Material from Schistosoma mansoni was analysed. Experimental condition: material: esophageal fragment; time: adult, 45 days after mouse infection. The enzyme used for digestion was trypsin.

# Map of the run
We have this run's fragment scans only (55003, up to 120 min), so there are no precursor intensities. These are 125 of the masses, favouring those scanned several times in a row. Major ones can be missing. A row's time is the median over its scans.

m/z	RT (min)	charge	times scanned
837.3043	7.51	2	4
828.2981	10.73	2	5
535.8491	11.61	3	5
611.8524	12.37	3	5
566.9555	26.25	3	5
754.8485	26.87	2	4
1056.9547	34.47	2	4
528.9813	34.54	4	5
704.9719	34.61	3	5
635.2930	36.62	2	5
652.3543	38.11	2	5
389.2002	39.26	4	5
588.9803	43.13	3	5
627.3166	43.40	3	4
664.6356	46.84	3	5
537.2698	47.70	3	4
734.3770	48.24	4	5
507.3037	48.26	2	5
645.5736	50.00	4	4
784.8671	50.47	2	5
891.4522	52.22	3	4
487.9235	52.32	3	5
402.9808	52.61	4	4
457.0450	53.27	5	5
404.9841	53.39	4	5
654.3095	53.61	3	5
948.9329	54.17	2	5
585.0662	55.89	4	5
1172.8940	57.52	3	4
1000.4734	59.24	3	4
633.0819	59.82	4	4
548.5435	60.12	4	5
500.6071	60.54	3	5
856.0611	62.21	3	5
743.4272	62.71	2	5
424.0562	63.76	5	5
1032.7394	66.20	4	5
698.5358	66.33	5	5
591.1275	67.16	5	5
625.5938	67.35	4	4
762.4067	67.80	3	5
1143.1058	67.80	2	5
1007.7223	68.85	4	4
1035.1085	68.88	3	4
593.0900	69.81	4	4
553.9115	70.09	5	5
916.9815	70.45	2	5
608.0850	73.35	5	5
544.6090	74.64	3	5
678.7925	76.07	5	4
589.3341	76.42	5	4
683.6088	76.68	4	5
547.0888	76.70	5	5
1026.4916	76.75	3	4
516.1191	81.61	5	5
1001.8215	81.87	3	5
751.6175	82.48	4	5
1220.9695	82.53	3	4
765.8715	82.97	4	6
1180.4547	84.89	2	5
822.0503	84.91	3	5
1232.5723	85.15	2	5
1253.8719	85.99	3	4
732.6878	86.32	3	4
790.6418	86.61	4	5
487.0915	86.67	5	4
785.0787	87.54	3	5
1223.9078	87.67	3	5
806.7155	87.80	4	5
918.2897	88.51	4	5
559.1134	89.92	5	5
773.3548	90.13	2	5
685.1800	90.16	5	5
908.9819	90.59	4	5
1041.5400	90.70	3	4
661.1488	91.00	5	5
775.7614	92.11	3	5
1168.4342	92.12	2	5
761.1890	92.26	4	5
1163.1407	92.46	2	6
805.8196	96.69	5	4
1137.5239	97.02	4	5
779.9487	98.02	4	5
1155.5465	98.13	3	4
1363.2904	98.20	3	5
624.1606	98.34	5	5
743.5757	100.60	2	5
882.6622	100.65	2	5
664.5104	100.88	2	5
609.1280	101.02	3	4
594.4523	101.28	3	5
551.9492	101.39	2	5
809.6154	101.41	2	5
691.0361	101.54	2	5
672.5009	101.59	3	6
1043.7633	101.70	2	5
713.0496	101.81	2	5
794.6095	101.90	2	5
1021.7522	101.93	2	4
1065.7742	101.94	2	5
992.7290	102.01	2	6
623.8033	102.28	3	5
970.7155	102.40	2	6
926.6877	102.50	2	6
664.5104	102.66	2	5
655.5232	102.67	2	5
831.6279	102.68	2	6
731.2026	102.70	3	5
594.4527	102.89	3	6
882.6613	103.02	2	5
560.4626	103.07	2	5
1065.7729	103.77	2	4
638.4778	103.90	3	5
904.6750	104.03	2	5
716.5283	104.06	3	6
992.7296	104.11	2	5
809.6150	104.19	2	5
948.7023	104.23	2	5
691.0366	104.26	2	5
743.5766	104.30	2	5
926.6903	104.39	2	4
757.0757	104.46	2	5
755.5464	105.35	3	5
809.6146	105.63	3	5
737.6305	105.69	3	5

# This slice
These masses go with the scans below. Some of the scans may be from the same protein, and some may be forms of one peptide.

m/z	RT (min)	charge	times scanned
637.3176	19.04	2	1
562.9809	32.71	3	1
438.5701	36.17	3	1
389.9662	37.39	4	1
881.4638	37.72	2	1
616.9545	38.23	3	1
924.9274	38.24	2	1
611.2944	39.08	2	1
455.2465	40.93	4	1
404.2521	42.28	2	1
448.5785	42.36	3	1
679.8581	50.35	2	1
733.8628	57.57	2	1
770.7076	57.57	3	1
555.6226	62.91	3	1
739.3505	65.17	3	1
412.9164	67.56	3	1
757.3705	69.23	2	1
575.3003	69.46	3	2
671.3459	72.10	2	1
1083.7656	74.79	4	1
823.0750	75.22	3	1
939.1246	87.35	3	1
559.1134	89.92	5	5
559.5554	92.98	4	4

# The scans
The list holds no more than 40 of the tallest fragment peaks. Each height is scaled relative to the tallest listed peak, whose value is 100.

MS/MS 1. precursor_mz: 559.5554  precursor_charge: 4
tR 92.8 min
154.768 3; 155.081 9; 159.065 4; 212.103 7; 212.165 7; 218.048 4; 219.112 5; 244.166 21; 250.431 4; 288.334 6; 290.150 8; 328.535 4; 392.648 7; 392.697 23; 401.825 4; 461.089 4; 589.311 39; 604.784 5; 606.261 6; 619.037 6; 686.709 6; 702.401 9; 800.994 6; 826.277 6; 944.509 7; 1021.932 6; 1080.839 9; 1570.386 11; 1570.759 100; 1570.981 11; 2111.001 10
ID: GPGTAFAFAMKLVELLC[+57.0215]GKPK (prob. 90%)
Source protein: Family C56 non-peptidase homologue (C56 family) (G4VDR4)
Peak identities:
mz,ion
589.311,y5
244.166,y2
702.401,y6
155.081,b2
290.150,int(AFA)
212.103,b3

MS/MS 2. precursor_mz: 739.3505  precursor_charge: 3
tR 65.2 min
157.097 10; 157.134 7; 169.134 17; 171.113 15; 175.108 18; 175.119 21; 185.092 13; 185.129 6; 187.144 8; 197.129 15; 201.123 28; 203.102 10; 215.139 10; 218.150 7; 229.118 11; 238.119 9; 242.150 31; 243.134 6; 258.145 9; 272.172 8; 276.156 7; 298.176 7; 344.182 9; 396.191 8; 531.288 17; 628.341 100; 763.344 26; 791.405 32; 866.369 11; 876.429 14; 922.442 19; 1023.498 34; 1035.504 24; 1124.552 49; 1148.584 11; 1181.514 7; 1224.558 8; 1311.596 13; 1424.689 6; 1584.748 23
ID: TTLEENENHISDIMEALEK (prob. 60%); something else (prob. 40%)
Source protein: Transcriptional cofactor CA150 (A0A5K4F278), if the peptide is right
Peak identities:
mz,ion
1035.504,y9
175.108,a2
185.092,b2-H2O
1148.584,y10
203.102,b2
258.145,y2-H2O
276.156,y2
298.176,b3-H2O
Looks chimeric with: DLYSNTVLSGGSTMYPGIADR/3 at m/z 739.69, with y1 175.119, b2 229.118, y5 531.288, y6 628.341, y7 791.405, y8 922.442, y9 1023.498, y13 1311.596, y14 1424.689

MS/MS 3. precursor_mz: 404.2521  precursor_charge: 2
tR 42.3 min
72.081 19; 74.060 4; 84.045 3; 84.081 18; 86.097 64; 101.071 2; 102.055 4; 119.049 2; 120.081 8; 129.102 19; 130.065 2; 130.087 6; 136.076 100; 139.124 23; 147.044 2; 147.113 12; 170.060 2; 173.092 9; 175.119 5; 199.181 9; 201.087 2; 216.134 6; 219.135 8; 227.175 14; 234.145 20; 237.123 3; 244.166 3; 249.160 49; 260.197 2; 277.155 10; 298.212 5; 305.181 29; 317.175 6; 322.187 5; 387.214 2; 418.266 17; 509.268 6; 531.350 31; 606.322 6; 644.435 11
ID: YLLLASK (prob. 98%)
Source protein: Transcriptional cofactor CA150 (A0A5K4F278)
Peak identities:
mz,ion
136.076,imm Y
86.097,imm L/I
249.160,a2
531.350,y5
305.181,y3
234.145,y2
129.102,y1-H2O
84.081,imm K-NH3
418.266,y4
227.175,int(LL)
147.113,y1
644.435,y6
277.155,b2
199.181,int(LL-CO)
130.087,y1-NH3
216.134,y2-H2O
298.212,int(LLA)

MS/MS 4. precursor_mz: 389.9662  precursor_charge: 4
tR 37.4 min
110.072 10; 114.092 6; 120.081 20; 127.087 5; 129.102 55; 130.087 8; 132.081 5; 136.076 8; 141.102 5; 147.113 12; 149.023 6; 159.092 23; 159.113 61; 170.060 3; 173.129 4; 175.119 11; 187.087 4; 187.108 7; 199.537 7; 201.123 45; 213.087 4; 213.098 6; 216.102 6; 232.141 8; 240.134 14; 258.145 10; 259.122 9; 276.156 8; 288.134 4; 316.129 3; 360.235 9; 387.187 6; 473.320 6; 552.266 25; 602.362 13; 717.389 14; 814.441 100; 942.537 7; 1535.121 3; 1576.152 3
ID: LSVWEKPDELKGR (prob. 99%)
Source protein: Transcriptional cofactor CA150 (A0A5K4F278)
Peak identities:
mz,ion
814.441,y7
159.113,int(SV-CO)
201.123,b2
159.092,imm W
240.134,int(EK-H2O)
717.389,y6
602.362,y5
175.119,y1
258.145,int(EK)
360.235,y3
232.141,y2
942.537,y8
187.108,int(SV)
473.320,y4
173.129,a2
213.087,int(PD)
288.134,int(WE-CO)
316.129,int(WE)

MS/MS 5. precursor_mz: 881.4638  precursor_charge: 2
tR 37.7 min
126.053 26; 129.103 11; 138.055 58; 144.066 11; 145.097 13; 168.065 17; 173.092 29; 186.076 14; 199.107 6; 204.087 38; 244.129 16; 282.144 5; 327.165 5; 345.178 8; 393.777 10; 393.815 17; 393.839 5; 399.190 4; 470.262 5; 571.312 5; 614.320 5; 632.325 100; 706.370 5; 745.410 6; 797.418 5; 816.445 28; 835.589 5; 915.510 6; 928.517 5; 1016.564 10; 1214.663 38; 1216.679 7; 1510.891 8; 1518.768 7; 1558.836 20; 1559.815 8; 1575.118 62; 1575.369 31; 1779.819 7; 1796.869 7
ID: TAATPTTVAIPTAESK, carrying O-linked sugar of composition HexNAc1 (+203.079 Da) at an undetermined site (prob. 90%)
Source protein: Transcriptional cofactor CA150 (A0A5K4F278)
Peak identities:
mz,ion
632.325,y6
138.055,ox HexNAc fragment
204.087,ox HexNAc
1214.663,y12
173.092,b2
816.445,y8
1558.836,Y0
168.065,ox HexNAc-2H2O
244.129,b3
186.076,ox HexNAc-H2O
145.097,a2
129.103,y1-H2O
144.066,ox HexNAc fragment
1016.564,y10
345.178,b4
199.107,int(TP)
745.410,y7
915.510,y9
327.165,b4-H2O
470.262,int(PTTVA)
614.320,y6-H2O
399.190,int(PTAE)

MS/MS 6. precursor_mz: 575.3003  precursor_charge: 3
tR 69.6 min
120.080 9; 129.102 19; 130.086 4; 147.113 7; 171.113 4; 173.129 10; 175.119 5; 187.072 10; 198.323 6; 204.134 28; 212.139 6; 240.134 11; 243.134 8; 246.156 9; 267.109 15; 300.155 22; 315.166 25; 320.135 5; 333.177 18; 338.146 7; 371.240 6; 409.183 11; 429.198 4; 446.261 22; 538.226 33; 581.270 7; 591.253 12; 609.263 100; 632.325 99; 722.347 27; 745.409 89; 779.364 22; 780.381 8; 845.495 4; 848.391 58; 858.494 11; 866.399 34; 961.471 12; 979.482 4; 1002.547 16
ID: HEAAEALGSILGELEGK (prob. 99%)
Source protein: Deoxyhypusine hydroxylase (dohh, G4VSX8)
Peak identities:
mz,ion
609.263,b6
632.325,y6
745.409,y7
848.391,b9-H2O
866.399,b9
538.226,b5
204.134,y2
722.347,b7
315.166,y3-H2O
446.261,y4
779.364,b8
300.155,int(LGE)
129.102,y1-H2O
333.177,y3
1002.547,y10
267.109,b2
961.471,b10-H2O
591.253,b6-H2O
858.494,y8
409.183,b4
187.072,int(GE)
780.381,b16-H2O^2
243.134,int(EL)
581.270,a6
147.113,y1
338.146,b3
320.135,b3-H2O
130.086,y1-NH3
171.113,int(LG)
979.482,b10
429.198,int(GELE)

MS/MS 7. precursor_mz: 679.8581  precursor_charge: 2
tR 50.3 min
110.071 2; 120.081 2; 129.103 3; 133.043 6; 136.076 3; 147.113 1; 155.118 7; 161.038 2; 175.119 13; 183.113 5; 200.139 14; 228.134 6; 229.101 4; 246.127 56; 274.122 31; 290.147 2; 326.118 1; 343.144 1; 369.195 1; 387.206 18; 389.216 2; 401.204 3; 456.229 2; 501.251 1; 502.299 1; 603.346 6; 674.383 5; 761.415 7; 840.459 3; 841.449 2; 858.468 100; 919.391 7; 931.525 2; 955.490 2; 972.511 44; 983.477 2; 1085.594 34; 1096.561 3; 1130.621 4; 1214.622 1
ID: C[+57.0215]LLNPSATLVDR (prob. 99%)
Source protein: Deoxyhypusine hydroxylase (dohh, G4VSX8)
Peak identities:
mz,ion
858.468,y8
246.127,a2
972.511,y9
1085.594,y10
274.122,b2
387.206,b3
200.139,int(LN-CO)
175.119,y1
761.415,y7
133.043,a1
603.346,y5
228.134,int(LN)
674.383,y6
840.459,y8-H2O
290.147,y2
389.216,y3
955.490,y9-NH3
841.449,y8-NH3
502.299,y4
501.251,b4
369.195,b3-H2O

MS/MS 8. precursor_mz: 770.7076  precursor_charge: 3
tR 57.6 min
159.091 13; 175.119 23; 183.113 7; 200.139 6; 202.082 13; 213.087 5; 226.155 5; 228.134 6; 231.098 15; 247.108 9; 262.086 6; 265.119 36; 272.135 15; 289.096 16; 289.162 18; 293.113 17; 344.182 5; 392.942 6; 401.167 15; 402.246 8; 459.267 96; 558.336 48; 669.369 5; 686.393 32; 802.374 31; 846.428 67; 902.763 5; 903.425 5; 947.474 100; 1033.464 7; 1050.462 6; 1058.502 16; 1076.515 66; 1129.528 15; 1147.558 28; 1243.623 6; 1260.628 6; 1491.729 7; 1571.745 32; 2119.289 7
ID: EYVNSNITELAETC[+57.0215]QVGLNR (prob. 99%)
Source protein: Deoxyhypusine hydroxylase (dohh, G4VSX8)
Peak identities:
mz,ion
947.474,y8
459.267,y4
846.428,y7
1076.515,y9
558.336,y5
265.119,a2
686.393,y6
802.374,b7-H2O
1147.558,y10
175.119,y1
289.162,y2
293.113,b2
289.096,int(C[+57.0215]Q)
1058.502,y9-H2O
231.098,int(TE)
272.135,y2-NH3
202.082,int(NS)
402.246,y3
1260.628,y11
200.139,int(NI-CO)
228.134,int(NI)
262.086,int(TC[+57.0215])
213.087,int(TE-H2O)
344.182,int(ITE)
669.369,y6-NH3
903.425,b8-H2O

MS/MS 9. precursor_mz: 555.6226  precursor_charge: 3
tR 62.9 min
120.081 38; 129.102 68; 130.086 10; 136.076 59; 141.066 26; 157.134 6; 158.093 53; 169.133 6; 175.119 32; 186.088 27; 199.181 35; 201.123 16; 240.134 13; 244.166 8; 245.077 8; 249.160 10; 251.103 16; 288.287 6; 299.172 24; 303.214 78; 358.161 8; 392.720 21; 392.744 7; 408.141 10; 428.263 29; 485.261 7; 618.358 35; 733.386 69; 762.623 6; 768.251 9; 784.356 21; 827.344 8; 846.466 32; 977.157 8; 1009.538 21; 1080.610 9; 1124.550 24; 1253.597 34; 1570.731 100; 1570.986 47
ID: NALIEDYIDSLDKR (prob. 99%)
Source protein: Transcriptional cofactor CA150 (A0A5K4F278)
Peak identities:
mz,ion
303.214,y2
733.386,y6
136.076,imm Y
158.093,a2
618.358,y5
1253.597,y10
175.119,y1
846.466,y7
186.088,b2
299.172,b3
1124.550,y9
1009.538,y8
201.123,int(SL)
408.141,int(EDY)
245.077,int(ED)
358.161,int(IED)

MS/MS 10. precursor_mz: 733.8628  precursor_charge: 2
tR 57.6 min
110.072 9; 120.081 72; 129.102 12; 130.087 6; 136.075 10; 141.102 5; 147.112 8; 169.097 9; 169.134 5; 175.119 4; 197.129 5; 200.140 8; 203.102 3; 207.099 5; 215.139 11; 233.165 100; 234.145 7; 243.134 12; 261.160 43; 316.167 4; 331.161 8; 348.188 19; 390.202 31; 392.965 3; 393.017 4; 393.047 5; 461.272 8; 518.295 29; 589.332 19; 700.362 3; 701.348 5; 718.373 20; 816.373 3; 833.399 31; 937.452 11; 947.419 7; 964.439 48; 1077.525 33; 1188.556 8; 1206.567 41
ID: FIELMDEAGLNSK (prob. 99%)
Source protein: Transcriptional cofactor CA150 (A0A5K4F278)
Peak identities:
mz,ion
233.165,a2
120.081,imm F
964.439,y9
261.160,b2
1206.567,y11
1077.525,y10
390.202,b3
833.399,y8
518.295,y5
718.373,y7
589.332,y6
348.188,y3
243.134,int(IE)
129.102,y1-H2O
215.139,int(IE-CO)
147.112,y1
331.161,y3-NH3
461.272,y4
1188.556,y11-H2O
234.145,y2
947.419,y9-NH3
130.087,y1-NH3
701.348,y7-NH3
700.362,y7-H2O
816.373,y8-NH3

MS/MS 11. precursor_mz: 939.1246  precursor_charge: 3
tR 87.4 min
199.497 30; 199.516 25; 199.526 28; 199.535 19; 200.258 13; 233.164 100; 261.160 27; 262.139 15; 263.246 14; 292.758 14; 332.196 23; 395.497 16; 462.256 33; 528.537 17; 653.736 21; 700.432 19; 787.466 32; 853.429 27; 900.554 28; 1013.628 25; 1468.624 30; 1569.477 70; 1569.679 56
ID: FIALDAFEDERNALIEDYIDSLDK (prob. 60%); something else (prob. 40%)
Source protein: Transcriptional cofactor CA150 (A0A5K4F278), if the peptide is right
Peak identities:
mz,ion
233.164,a2
462.256,y4
261.160,b2
853.429,y7
332.196,b3
262.139,y2

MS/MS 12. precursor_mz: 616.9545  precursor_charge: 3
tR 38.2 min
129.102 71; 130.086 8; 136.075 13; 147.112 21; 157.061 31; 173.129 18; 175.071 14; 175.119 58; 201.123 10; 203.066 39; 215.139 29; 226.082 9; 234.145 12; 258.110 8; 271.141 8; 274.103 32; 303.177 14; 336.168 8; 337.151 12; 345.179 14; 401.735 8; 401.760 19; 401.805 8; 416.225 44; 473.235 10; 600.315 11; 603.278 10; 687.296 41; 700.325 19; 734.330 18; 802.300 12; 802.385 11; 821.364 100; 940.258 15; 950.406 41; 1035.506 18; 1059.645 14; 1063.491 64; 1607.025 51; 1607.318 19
ID: SDAIENGVLESNEQESK (prob. 99%)
Source protein: Transcriptional cofactor CA150 (A0A5K4F278)
Peak identities:
mz,ion
821.364,y7
129.102,y1-H2O
1063.491,y9
687.296,b7
950.406,y8
203.066,b2
274.103,b3
147.112,y1
734.330,y6
345.179,y3-H2O
175.071,a2
234.145,y2
473.235,y4-H2O
130.086,y1-NH3
258.110,int(EQ)
271.141,int(NGV)

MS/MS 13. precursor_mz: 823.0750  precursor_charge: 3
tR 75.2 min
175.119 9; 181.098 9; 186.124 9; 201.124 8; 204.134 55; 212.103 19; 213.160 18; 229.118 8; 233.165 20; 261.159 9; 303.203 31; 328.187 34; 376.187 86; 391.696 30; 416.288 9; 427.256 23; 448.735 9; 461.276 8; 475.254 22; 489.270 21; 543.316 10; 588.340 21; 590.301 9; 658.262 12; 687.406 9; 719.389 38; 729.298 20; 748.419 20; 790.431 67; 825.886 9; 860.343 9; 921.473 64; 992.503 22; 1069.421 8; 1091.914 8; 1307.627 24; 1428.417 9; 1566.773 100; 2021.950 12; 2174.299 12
ID: LFDLVVMPGGMGGSNAMASSELVGK (prob. 99%)
Source protein: Family C56 non-peptidase homologue (C56 family) (G4VDR4)
Peak identities:
mz,ion
376.187,b3
790.431,y8
921.473,y9
204.134,y2
719.389,y7
328.187,int(DLV)
303.203,y3
1307.627,y14
427.256,int(DLVV)
992.503,y10
475.254,int(FDLV)
489.270,b4
588.340,b5
233.165,a2
212.103,int(PGG)
213.160,int(LV)
261.159,b2
186.124,y2-H2O
687.406,b6
416.288,y4
229.118,int(DL)
201.124,int(DL-CO)
461.276,a4

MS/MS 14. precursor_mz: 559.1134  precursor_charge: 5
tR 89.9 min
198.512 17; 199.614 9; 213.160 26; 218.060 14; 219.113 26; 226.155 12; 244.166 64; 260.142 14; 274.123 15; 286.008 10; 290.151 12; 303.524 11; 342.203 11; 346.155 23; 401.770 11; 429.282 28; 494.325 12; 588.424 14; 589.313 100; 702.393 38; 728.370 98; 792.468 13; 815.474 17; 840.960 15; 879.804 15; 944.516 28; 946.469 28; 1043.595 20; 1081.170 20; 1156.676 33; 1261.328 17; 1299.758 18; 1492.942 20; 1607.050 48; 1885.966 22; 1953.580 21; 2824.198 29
Relative to scan 1, the neutral mass is about 556.34 Da heavier. Recurring here: that scan's y2, y5 and y6.
ID: LVTSRGPGTAFAFAMKLVELLC[+57.0215]GKPK (prob. 90%)
Source protein: Family C56 non-peptidase homologue (C56 family) (G4VDR4)
Peak identities:
mz,ion
589.313,y5
244.166,y2
702.393,y6
1156.676,y10
429.282,y4
944.516,y8
213.160,b2
346.155,int(C[+57.0215]GK)
1043.595,y9
815.474,y7
290.151,int(AFA)
226.155,y2-H2O
342.203,int(LVE)

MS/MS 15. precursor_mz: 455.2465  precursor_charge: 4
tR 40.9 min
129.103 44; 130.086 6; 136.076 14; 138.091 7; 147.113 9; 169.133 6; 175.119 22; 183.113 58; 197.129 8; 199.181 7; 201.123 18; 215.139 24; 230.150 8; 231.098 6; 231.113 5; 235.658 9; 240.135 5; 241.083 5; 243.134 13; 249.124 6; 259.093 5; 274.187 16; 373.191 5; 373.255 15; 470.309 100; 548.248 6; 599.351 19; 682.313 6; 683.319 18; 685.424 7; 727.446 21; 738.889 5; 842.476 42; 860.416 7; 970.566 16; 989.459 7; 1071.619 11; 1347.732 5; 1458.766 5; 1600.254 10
ID: EVLEEFTKDKEPVVR (prob. 99%)
Source protein: Deoxyhypusine hydroxylase (dohh, G4VSX8)
Peak identities:
mz,ion
470.309,y4
842.476,y7
215.139,int(LE-CO)
175.119,y1
727.446,y6
599.351,y5
201.123,a2
970.566,y8
274.187,y2
373.255,y3
243.134,int(LE)
1071.619,y9
235.658,y4^2
197.129,int(PV)
230.150,int(TK)
169.133,int(PV-CO)
231.098,int(EE-CO)
249.124,int(FT)
1458.766,y12-H2O
738.889,y12^2
241.083,int(EE-H2O)
259.093,int(EE)
1347.732,y11
231.113,int(FT-H2O)

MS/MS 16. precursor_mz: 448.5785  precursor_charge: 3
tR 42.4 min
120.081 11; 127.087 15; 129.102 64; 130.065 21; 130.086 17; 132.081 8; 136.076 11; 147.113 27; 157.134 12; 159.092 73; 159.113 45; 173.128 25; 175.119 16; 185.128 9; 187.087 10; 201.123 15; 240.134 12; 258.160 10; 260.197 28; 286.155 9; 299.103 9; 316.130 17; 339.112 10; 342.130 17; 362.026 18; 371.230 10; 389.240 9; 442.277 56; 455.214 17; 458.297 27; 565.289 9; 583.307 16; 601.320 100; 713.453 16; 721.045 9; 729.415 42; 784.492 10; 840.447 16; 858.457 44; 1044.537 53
Against scan 4, this peptide measures about 213.12 Da lighter. Recurring here: that scan's b2. Moved by the same mass: that scan's y3 to 147.113 (y1 here), y4 to 260.197 (y2 here), y5 to 389.240 (y3 here), y7 to 601.320 (y5 here), y8 to 729.415 (y6 here).
ID: LSVWEKPDELK (prob. 99%)
Source protein: Transcriptional cofactor CA150 (A0A5K4F278)
Peak identities:
mz,ion
601.320,y5
159.092,imm W
129.102,y1-H2O
1044.537,y8
858.457,y7
729.415,y6
260.197,y2
147.113,y1
173.128,a2
342.130,int(PDE)
316.130,int(WE)
455.214,int(PDEL)
130.086,y1-NH3
583.307,y5-H2O
201.123,b2
371.230,y3-H2O
258.160,int(VW-CO)
389.240,y3
286.155,int(VW)

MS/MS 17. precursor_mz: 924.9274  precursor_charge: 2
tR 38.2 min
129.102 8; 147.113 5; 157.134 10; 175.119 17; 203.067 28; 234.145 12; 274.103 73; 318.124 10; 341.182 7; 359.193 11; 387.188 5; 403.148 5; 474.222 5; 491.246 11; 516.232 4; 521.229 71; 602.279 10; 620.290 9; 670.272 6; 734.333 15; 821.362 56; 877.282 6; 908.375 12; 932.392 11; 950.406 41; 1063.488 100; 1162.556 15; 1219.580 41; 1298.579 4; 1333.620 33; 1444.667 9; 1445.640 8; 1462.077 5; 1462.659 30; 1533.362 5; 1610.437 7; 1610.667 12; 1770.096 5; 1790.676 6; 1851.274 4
The same neutral mass as scan 12, at another charge and at about the same time. Shared peaks include that scan's b2, b3, y1, y2, y6, y7, y8 and y9.
ID: SDAIENGVLESNEQESK (prob. 99%)
Source protein: Transcriptional cofactor CA150 (A0A5K4F278)
Peak identities:
mz,ion
1063.488,y9
274.103,b3
821.362,y7
1219.580,y11
950.406,y8
1333.620,y12
1462.659,y13
203.067,b2
734.333,y6
1162.556,y10
234.145,y2
491.246,y4
359.193,a4
932.392,y8-H2O
602.279,y5-H2O
620.290,y5
1444.667,y13-H2O
129.102,y1-H2O
1445.640,y13-NH3
670.272,b7-NH3
387.188,b4
474.222,y4-NH3
147.113,y1
516.232,b5

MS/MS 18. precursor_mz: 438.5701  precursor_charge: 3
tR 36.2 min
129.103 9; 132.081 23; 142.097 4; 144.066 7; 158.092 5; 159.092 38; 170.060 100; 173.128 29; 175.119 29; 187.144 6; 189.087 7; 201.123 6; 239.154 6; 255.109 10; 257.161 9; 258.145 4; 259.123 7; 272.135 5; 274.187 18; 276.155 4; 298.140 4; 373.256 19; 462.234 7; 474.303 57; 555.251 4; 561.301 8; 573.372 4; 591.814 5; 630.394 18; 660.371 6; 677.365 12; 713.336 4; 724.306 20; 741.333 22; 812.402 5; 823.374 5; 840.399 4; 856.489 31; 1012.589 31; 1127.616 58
ID: WDRPEGVTVVR (prob. 99%)
Source protein: Transcriptional cofactor CA150 (A0A5K4F278)
Peak identities:
mz,ion
1127.616,y10
474.303,y4
159.092,imm W
856.489,y8
1012.589,y9
173.128,int(VT-CO)
175.119,y1
741.333,b6
724.306,b6-NH3
373.256,y3
274.187,y2
630.394,y6
257.161,y2-NH3
201.123,int(VT)
812.402,a7
823.374,b7-NH3
158.092,y1-NH3
272.135,int(DR)
713.336,a6
573.372,y5
258.145,int(GVT)
840.399,b7

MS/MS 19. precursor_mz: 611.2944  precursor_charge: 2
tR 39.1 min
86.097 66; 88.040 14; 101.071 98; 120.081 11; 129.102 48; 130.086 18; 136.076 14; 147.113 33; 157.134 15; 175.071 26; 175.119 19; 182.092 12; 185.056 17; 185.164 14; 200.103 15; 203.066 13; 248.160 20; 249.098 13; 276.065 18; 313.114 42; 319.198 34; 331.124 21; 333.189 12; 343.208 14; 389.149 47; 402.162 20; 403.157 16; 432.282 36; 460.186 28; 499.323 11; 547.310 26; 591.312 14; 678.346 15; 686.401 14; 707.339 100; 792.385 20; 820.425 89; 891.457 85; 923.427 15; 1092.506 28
ID: DSQALC[+57.0215]DLATK (prob. 99%)
Source protein: Deoxyhypusine hydroxylase (dohh, G4VSX8)
Peak identities:
mz,ion
707.339,y6
101.071,imm Q
820.425,y7
891.457,y8
86.097,imm L/I
129.102,y1-H2O
389.149,int(LC[+57.0215]D)
313.114,b3-H2O
432.282,y4
319.198,y3
147.113,y1
460.186,int(ALC[+57.0215]D)
175.071,a2
547.310,y5
331.124,b3
248.160,y2
402.162,b4
130.086,y1-NH3
276.065,int(C[+57.0215]D)
185.056,b2-H2O
88.040,a1
203.066,b2
Looks chimeric with: QAVMNSPFAEK/2 at m/z 611.30, with b2 200.103, y5 591.312, y6 678.346, y7 792.385, y8 923.427

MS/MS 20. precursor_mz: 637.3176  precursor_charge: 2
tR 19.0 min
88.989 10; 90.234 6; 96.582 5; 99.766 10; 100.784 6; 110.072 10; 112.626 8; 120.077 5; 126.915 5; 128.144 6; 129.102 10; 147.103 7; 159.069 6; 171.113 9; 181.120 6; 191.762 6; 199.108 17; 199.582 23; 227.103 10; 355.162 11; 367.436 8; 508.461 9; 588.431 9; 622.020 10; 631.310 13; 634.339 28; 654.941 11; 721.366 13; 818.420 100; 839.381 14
ID: TPEQPSPSTTTK (prob. 90%)
Source protein: Transcriptional cofactor CA150 (A0A5K4F278)
Peak identities:
mz,ion
818.420,y8
634.339,y6
199.108,b2
721.366,y7
355.162,int(PEQ)
129.102,y1-H2O
227.103,int(PE)
171.113,a2

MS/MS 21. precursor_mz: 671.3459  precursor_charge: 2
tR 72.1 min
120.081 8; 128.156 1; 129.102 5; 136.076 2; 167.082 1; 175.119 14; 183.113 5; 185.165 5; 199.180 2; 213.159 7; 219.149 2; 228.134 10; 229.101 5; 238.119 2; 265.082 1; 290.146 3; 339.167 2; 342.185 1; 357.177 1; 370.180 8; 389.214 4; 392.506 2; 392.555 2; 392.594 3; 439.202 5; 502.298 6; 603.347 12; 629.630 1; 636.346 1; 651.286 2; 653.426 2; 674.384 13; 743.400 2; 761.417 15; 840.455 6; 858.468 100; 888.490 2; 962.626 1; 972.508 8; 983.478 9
Compared with scan 7, the neutral mass is about 17.02 Da lighter. Recurring here: scan 7's y2, y3, y4, y5, y6, y7, y8 and y9. Shifted by that mass: that scan's b3 to 370.180.
ID: C[+39.9949]LLNPSATLVDR (prob. 70%); something else (prob. 30%)
Source protein: Deoxyhypusine hydroxylase (dohh, G4VSX8), if the peptide is right
Peak identities:
mz,ion
858.468,y8
761.417,y7
175.119,y1
674.384,y6
603.347,y5
228.134,int(LN)
370.180,b3
972.508,y9
213.159,int(LV)
502.298,y4
840.455,y8-H2O
185.165,int(LV-CO)
229.101,a2
389.214,y3
290.146,y2
743.400,y7-H2O
651.286,b6-NH3
357.177,int(PSAT)
342.185,a3

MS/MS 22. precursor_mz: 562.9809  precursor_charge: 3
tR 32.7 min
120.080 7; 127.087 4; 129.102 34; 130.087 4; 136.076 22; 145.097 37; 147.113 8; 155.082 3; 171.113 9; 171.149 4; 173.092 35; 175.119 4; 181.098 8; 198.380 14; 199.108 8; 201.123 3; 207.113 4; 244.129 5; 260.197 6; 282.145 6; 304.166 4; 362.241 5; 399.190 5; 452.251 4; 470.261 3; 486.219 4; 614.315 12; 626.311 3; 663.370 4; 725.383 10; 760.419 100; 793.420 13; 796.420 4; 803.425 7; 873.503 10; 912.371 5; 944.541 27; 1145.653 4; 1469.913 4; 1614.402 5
ID: TAATPTTVAIPTAESKK (prob. 99%)
Source protein: Transcriptional cofactor CA150 (A0A5K4F278)
Peak identities:
mz,ion
760.419,y7
145.097,a2
173.092,b2
129.102,y1-H2O
944.541,y9
614.315,int(PTAESK)
873.503,y8
725.383,b8-H2O
171.113,int(VA)
199.108,int(TP)
147.113,y1
181.098,int(TP-H2O)
244.129,b3
362.241,y3
399.190,int(PTAE)
796.420,b9-H2O
663.370,y6
130.087,y1-NH3
486.219,int(PTAES)
470.261,int(PTTVA)
201.123,int(TV)
626.311,b7-H2O
155.082,b2-H2O

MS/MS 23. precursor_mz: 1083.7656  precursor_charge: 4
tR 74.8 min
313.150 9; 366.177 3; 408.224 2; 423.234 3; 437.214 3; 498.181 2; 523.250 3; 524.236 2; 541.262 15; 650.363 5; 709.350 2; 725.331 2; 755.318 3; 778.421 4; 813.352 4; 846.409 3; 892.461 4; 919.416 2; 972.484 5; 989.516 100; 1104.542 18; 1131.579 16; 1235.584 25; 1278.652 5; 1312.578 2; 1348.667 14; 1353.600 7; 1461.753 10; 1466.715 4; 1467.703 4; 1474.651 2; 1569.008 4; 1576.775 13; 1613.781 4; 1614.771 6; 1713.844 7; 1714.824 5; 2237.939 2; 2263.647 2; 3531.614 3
ID: LFPNTIDPAHSFTGDQQYTDEQLHDLLMDPNQNLFTR (prob. 90%)
Source protein: Deoxyhypusine hydroxylase (dohh, G4VSX8)
Peak identities:
mz,ion
989.516,y8
1235.584,y10
1104.542,y9
541.262,int(PNTID)
1348.667,y11
1576.775,y13
1461.753,y12
313.150,int(PNT)
1713.844,y14
1614.771,b28^2
650.363,y5
972.484,y8-NH3
778.421,y6
892.461,y7
423.234,y3
366.177,int(LHD)
3531.614,y30
919.416,b24^3

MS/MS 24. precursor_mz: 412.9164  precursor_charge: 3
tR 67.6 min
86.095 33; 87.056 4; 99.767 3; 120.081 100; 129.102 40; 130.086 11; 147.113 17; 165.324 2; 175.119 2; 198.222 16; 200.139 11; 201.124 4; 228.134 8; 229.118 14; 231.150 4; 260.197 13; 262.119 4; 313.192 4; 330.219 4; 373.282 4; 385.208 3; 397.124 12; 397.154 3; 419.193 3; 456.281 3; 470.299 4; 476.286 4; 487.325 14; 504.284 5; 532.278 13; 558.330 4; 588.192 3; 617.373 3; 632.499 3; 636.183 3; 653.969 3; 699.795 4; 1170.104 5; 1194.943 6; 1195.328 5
ID: VKIDFFNLLK (prob. 95%)
Source protein: Transcriptional cofactor CA150 (A0A5K4F278)
Peak identities:
mz,ion
120.081,imm F
129.102,y1-H2O
86.095,imm L/I
147.113,y1
487.325,y4
229.118,int(ID)
260.197,y2
130.086,y1-NH3
200.139,int(NL-CO)
228.134,int(NL)
504.284,int(KIDF)
87.056,imm N
201.124,int(ID-CO)
373.282,y3
470.299,y4-NH3
262.119,int(FN)
456.281,b4

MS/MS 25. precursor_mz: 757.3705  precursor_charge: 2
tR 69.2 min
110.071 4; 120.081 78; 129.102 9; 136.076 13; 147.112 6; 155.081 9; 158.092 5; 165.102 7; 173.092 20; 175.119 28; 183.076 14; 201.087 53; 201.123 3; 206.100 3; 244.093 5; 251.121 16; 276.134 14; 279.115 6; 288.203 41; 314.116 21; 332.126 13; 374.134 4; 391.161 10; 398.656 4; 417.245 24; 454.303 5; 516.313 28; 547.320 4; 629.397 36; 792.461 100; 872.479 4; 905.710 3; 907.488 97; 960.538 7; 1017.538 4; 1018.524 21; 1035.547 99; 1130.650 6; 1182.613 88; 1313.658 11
ID: EAMFQDYLVELR (prob. 99%)
Source protein: Transcriptional cofactor CA150 (A0A5K4F278)
Peak identities:
mz,ion
792.461,y6
1035.547,y8
907.488,y7
1182.613,y9
120.081,imm F
201.087,b2
288.203,y2
629.397,y5
175.119,y1
516.313,y4
417.245,y3
1018.524,y8-NH3
314.116,b3-H2O
173.092,a2
251.121,int(MF-CO)
183.076,b2-H2O
276.134,int(FQ)
136.076,imm Y
332.126,b3
1313.658,y10
391.161,int(FQD)
279.115,int(MF)
244.093,int(QD)
158.092,y1-NH3
1017.538,y8-H2O

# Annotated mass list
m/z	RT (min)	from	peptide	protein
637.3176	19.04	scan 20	TPEQPSPSTTTK	Transcriptional cofactor CA150 (A0A5K4F278)
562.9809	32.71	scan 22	TAATPTTVAIPTAESKK	Transcriptional cofactor CA150 (A0A5K4F278)
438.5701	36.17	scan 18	WDRPEGVTVVR	Transcriptional cofactor CA150 (A0A5K4F278)
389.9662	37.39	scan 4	LSVWEKPDELKGR	Transcriptional cofactor CA150 (A0A5K4F278)
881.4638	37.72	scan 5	TAATPTTVAIPTAESK with O-linked sugar of composition HexNAc1 (+203.079 Da) (unlocalised)	Transcriptional cofactor CA150 (A0A5K4F278)
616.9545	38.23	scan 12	SDAIENGVLESNEQESK	Transcriptional cofactor CA150 (A0A5K4F278)
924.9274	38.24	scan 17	SDAIENGVLESNEQESK	Transcriptional cofactor CA150 (A0A5K4F278)
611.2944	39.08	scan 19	DSQALC[+57.0215]DLATK	dohh
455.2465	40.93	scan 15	EVLEEFTKDKEPVVR	dohh
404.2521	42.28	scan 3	YLLLASK	Transcriptional cofactor CA150 (A0A5K4F278)
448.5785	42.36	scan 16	LSVWEKPDELK	Transcriptional cofactor CA150 (A0A5K4F278)
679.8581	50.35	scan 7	C[+57.0215]LLNPSATLVDR	dohh
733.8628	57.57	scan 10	FIELMDEAGLNSK	Transcriptional cofactor CA150 (A0A5K4F278)
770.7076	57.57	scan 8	EYVNSNITELAETC[+57.0215]QVGLNR	dohh
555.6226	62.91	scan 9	NALIEDYIDSLDKR	Transcriptional cofactor CA150 (A0A5K4F278)
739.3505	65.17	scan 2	TTLEENENHISDIMEALEK (uncertain)	Transcriptional cofactor CA150 (A0A5K4F278), if the peptide is right
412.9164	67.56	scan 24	VKIDFFNLLK	Transcriptional cofactor CA150 (A0A5K4F278)
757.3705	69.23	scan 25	EAMFQDYLVELR	Transcriptional cofactor CA150 (A0A5K4F278)
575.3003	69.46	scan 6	HEAAEALGSILGELEGK	dohh
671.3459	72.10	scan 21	C[+39.9949]LLNPSATLVDR (uncertain)	dohh, if the peptide is right
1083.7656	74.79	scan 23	LFPNTIDPAHSFTGDQQYTDEQLHDLLMDPNQNLFTR	dohh
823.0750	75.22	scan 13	LFDLVVMPGGMGGSNAMASSELVGK	Family C56 non-peptidase homologue (C56 family) (G4VDR4)
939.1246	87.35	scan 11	FIALDAFEDERNALIEDYIDSLDK (uncertain)	Transcriptional cofactor CA150 (A0A5K4F278), if the peptide is right
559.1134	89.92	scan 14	LVTSRGPGTAFAFAMKLVELLC[+57.0215]GKPK	Family C56 non-peptidase homologue (C56 family) (G4VDR4)
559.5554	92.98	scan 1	GPGTAFAFAMKLVELLC[+57.0215]GKPK	Family C56 non-peptidase homologue (C56 family) (G4VDR4)

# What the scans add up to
- Scans 1, 13 and 14: 3 peptides of Family C56 non-peptidase homologue (C56 family) (G4VDR4). These scans cover residues 64-88 and 147-172 of its 184 residues.
- Scans 3, 4, 5, 9, 10, 12, 16, 17, 18, 20, 22, 24 and 25: 12 peptides of Transcriptional cofactor CA150 (A0A5K4F278). These scans cover residues 561-571, 658-686, 704-720, 763-775, 916-922, 954-966, 992-1003, 1017-1026 and 1295-1308 of its 1324 residues. Scans 2 and 11 may belong here too.
- Scans 6, 7, 8, 15, 19 and 23: 6 peptides of Deoxyhypusine hydroxylase (dohh, G4VSX8). These scans cover residues 17-28, 126-145, 159-206, 281-297 and 317-331 of its 358 residues. Scan 21 may belong here too.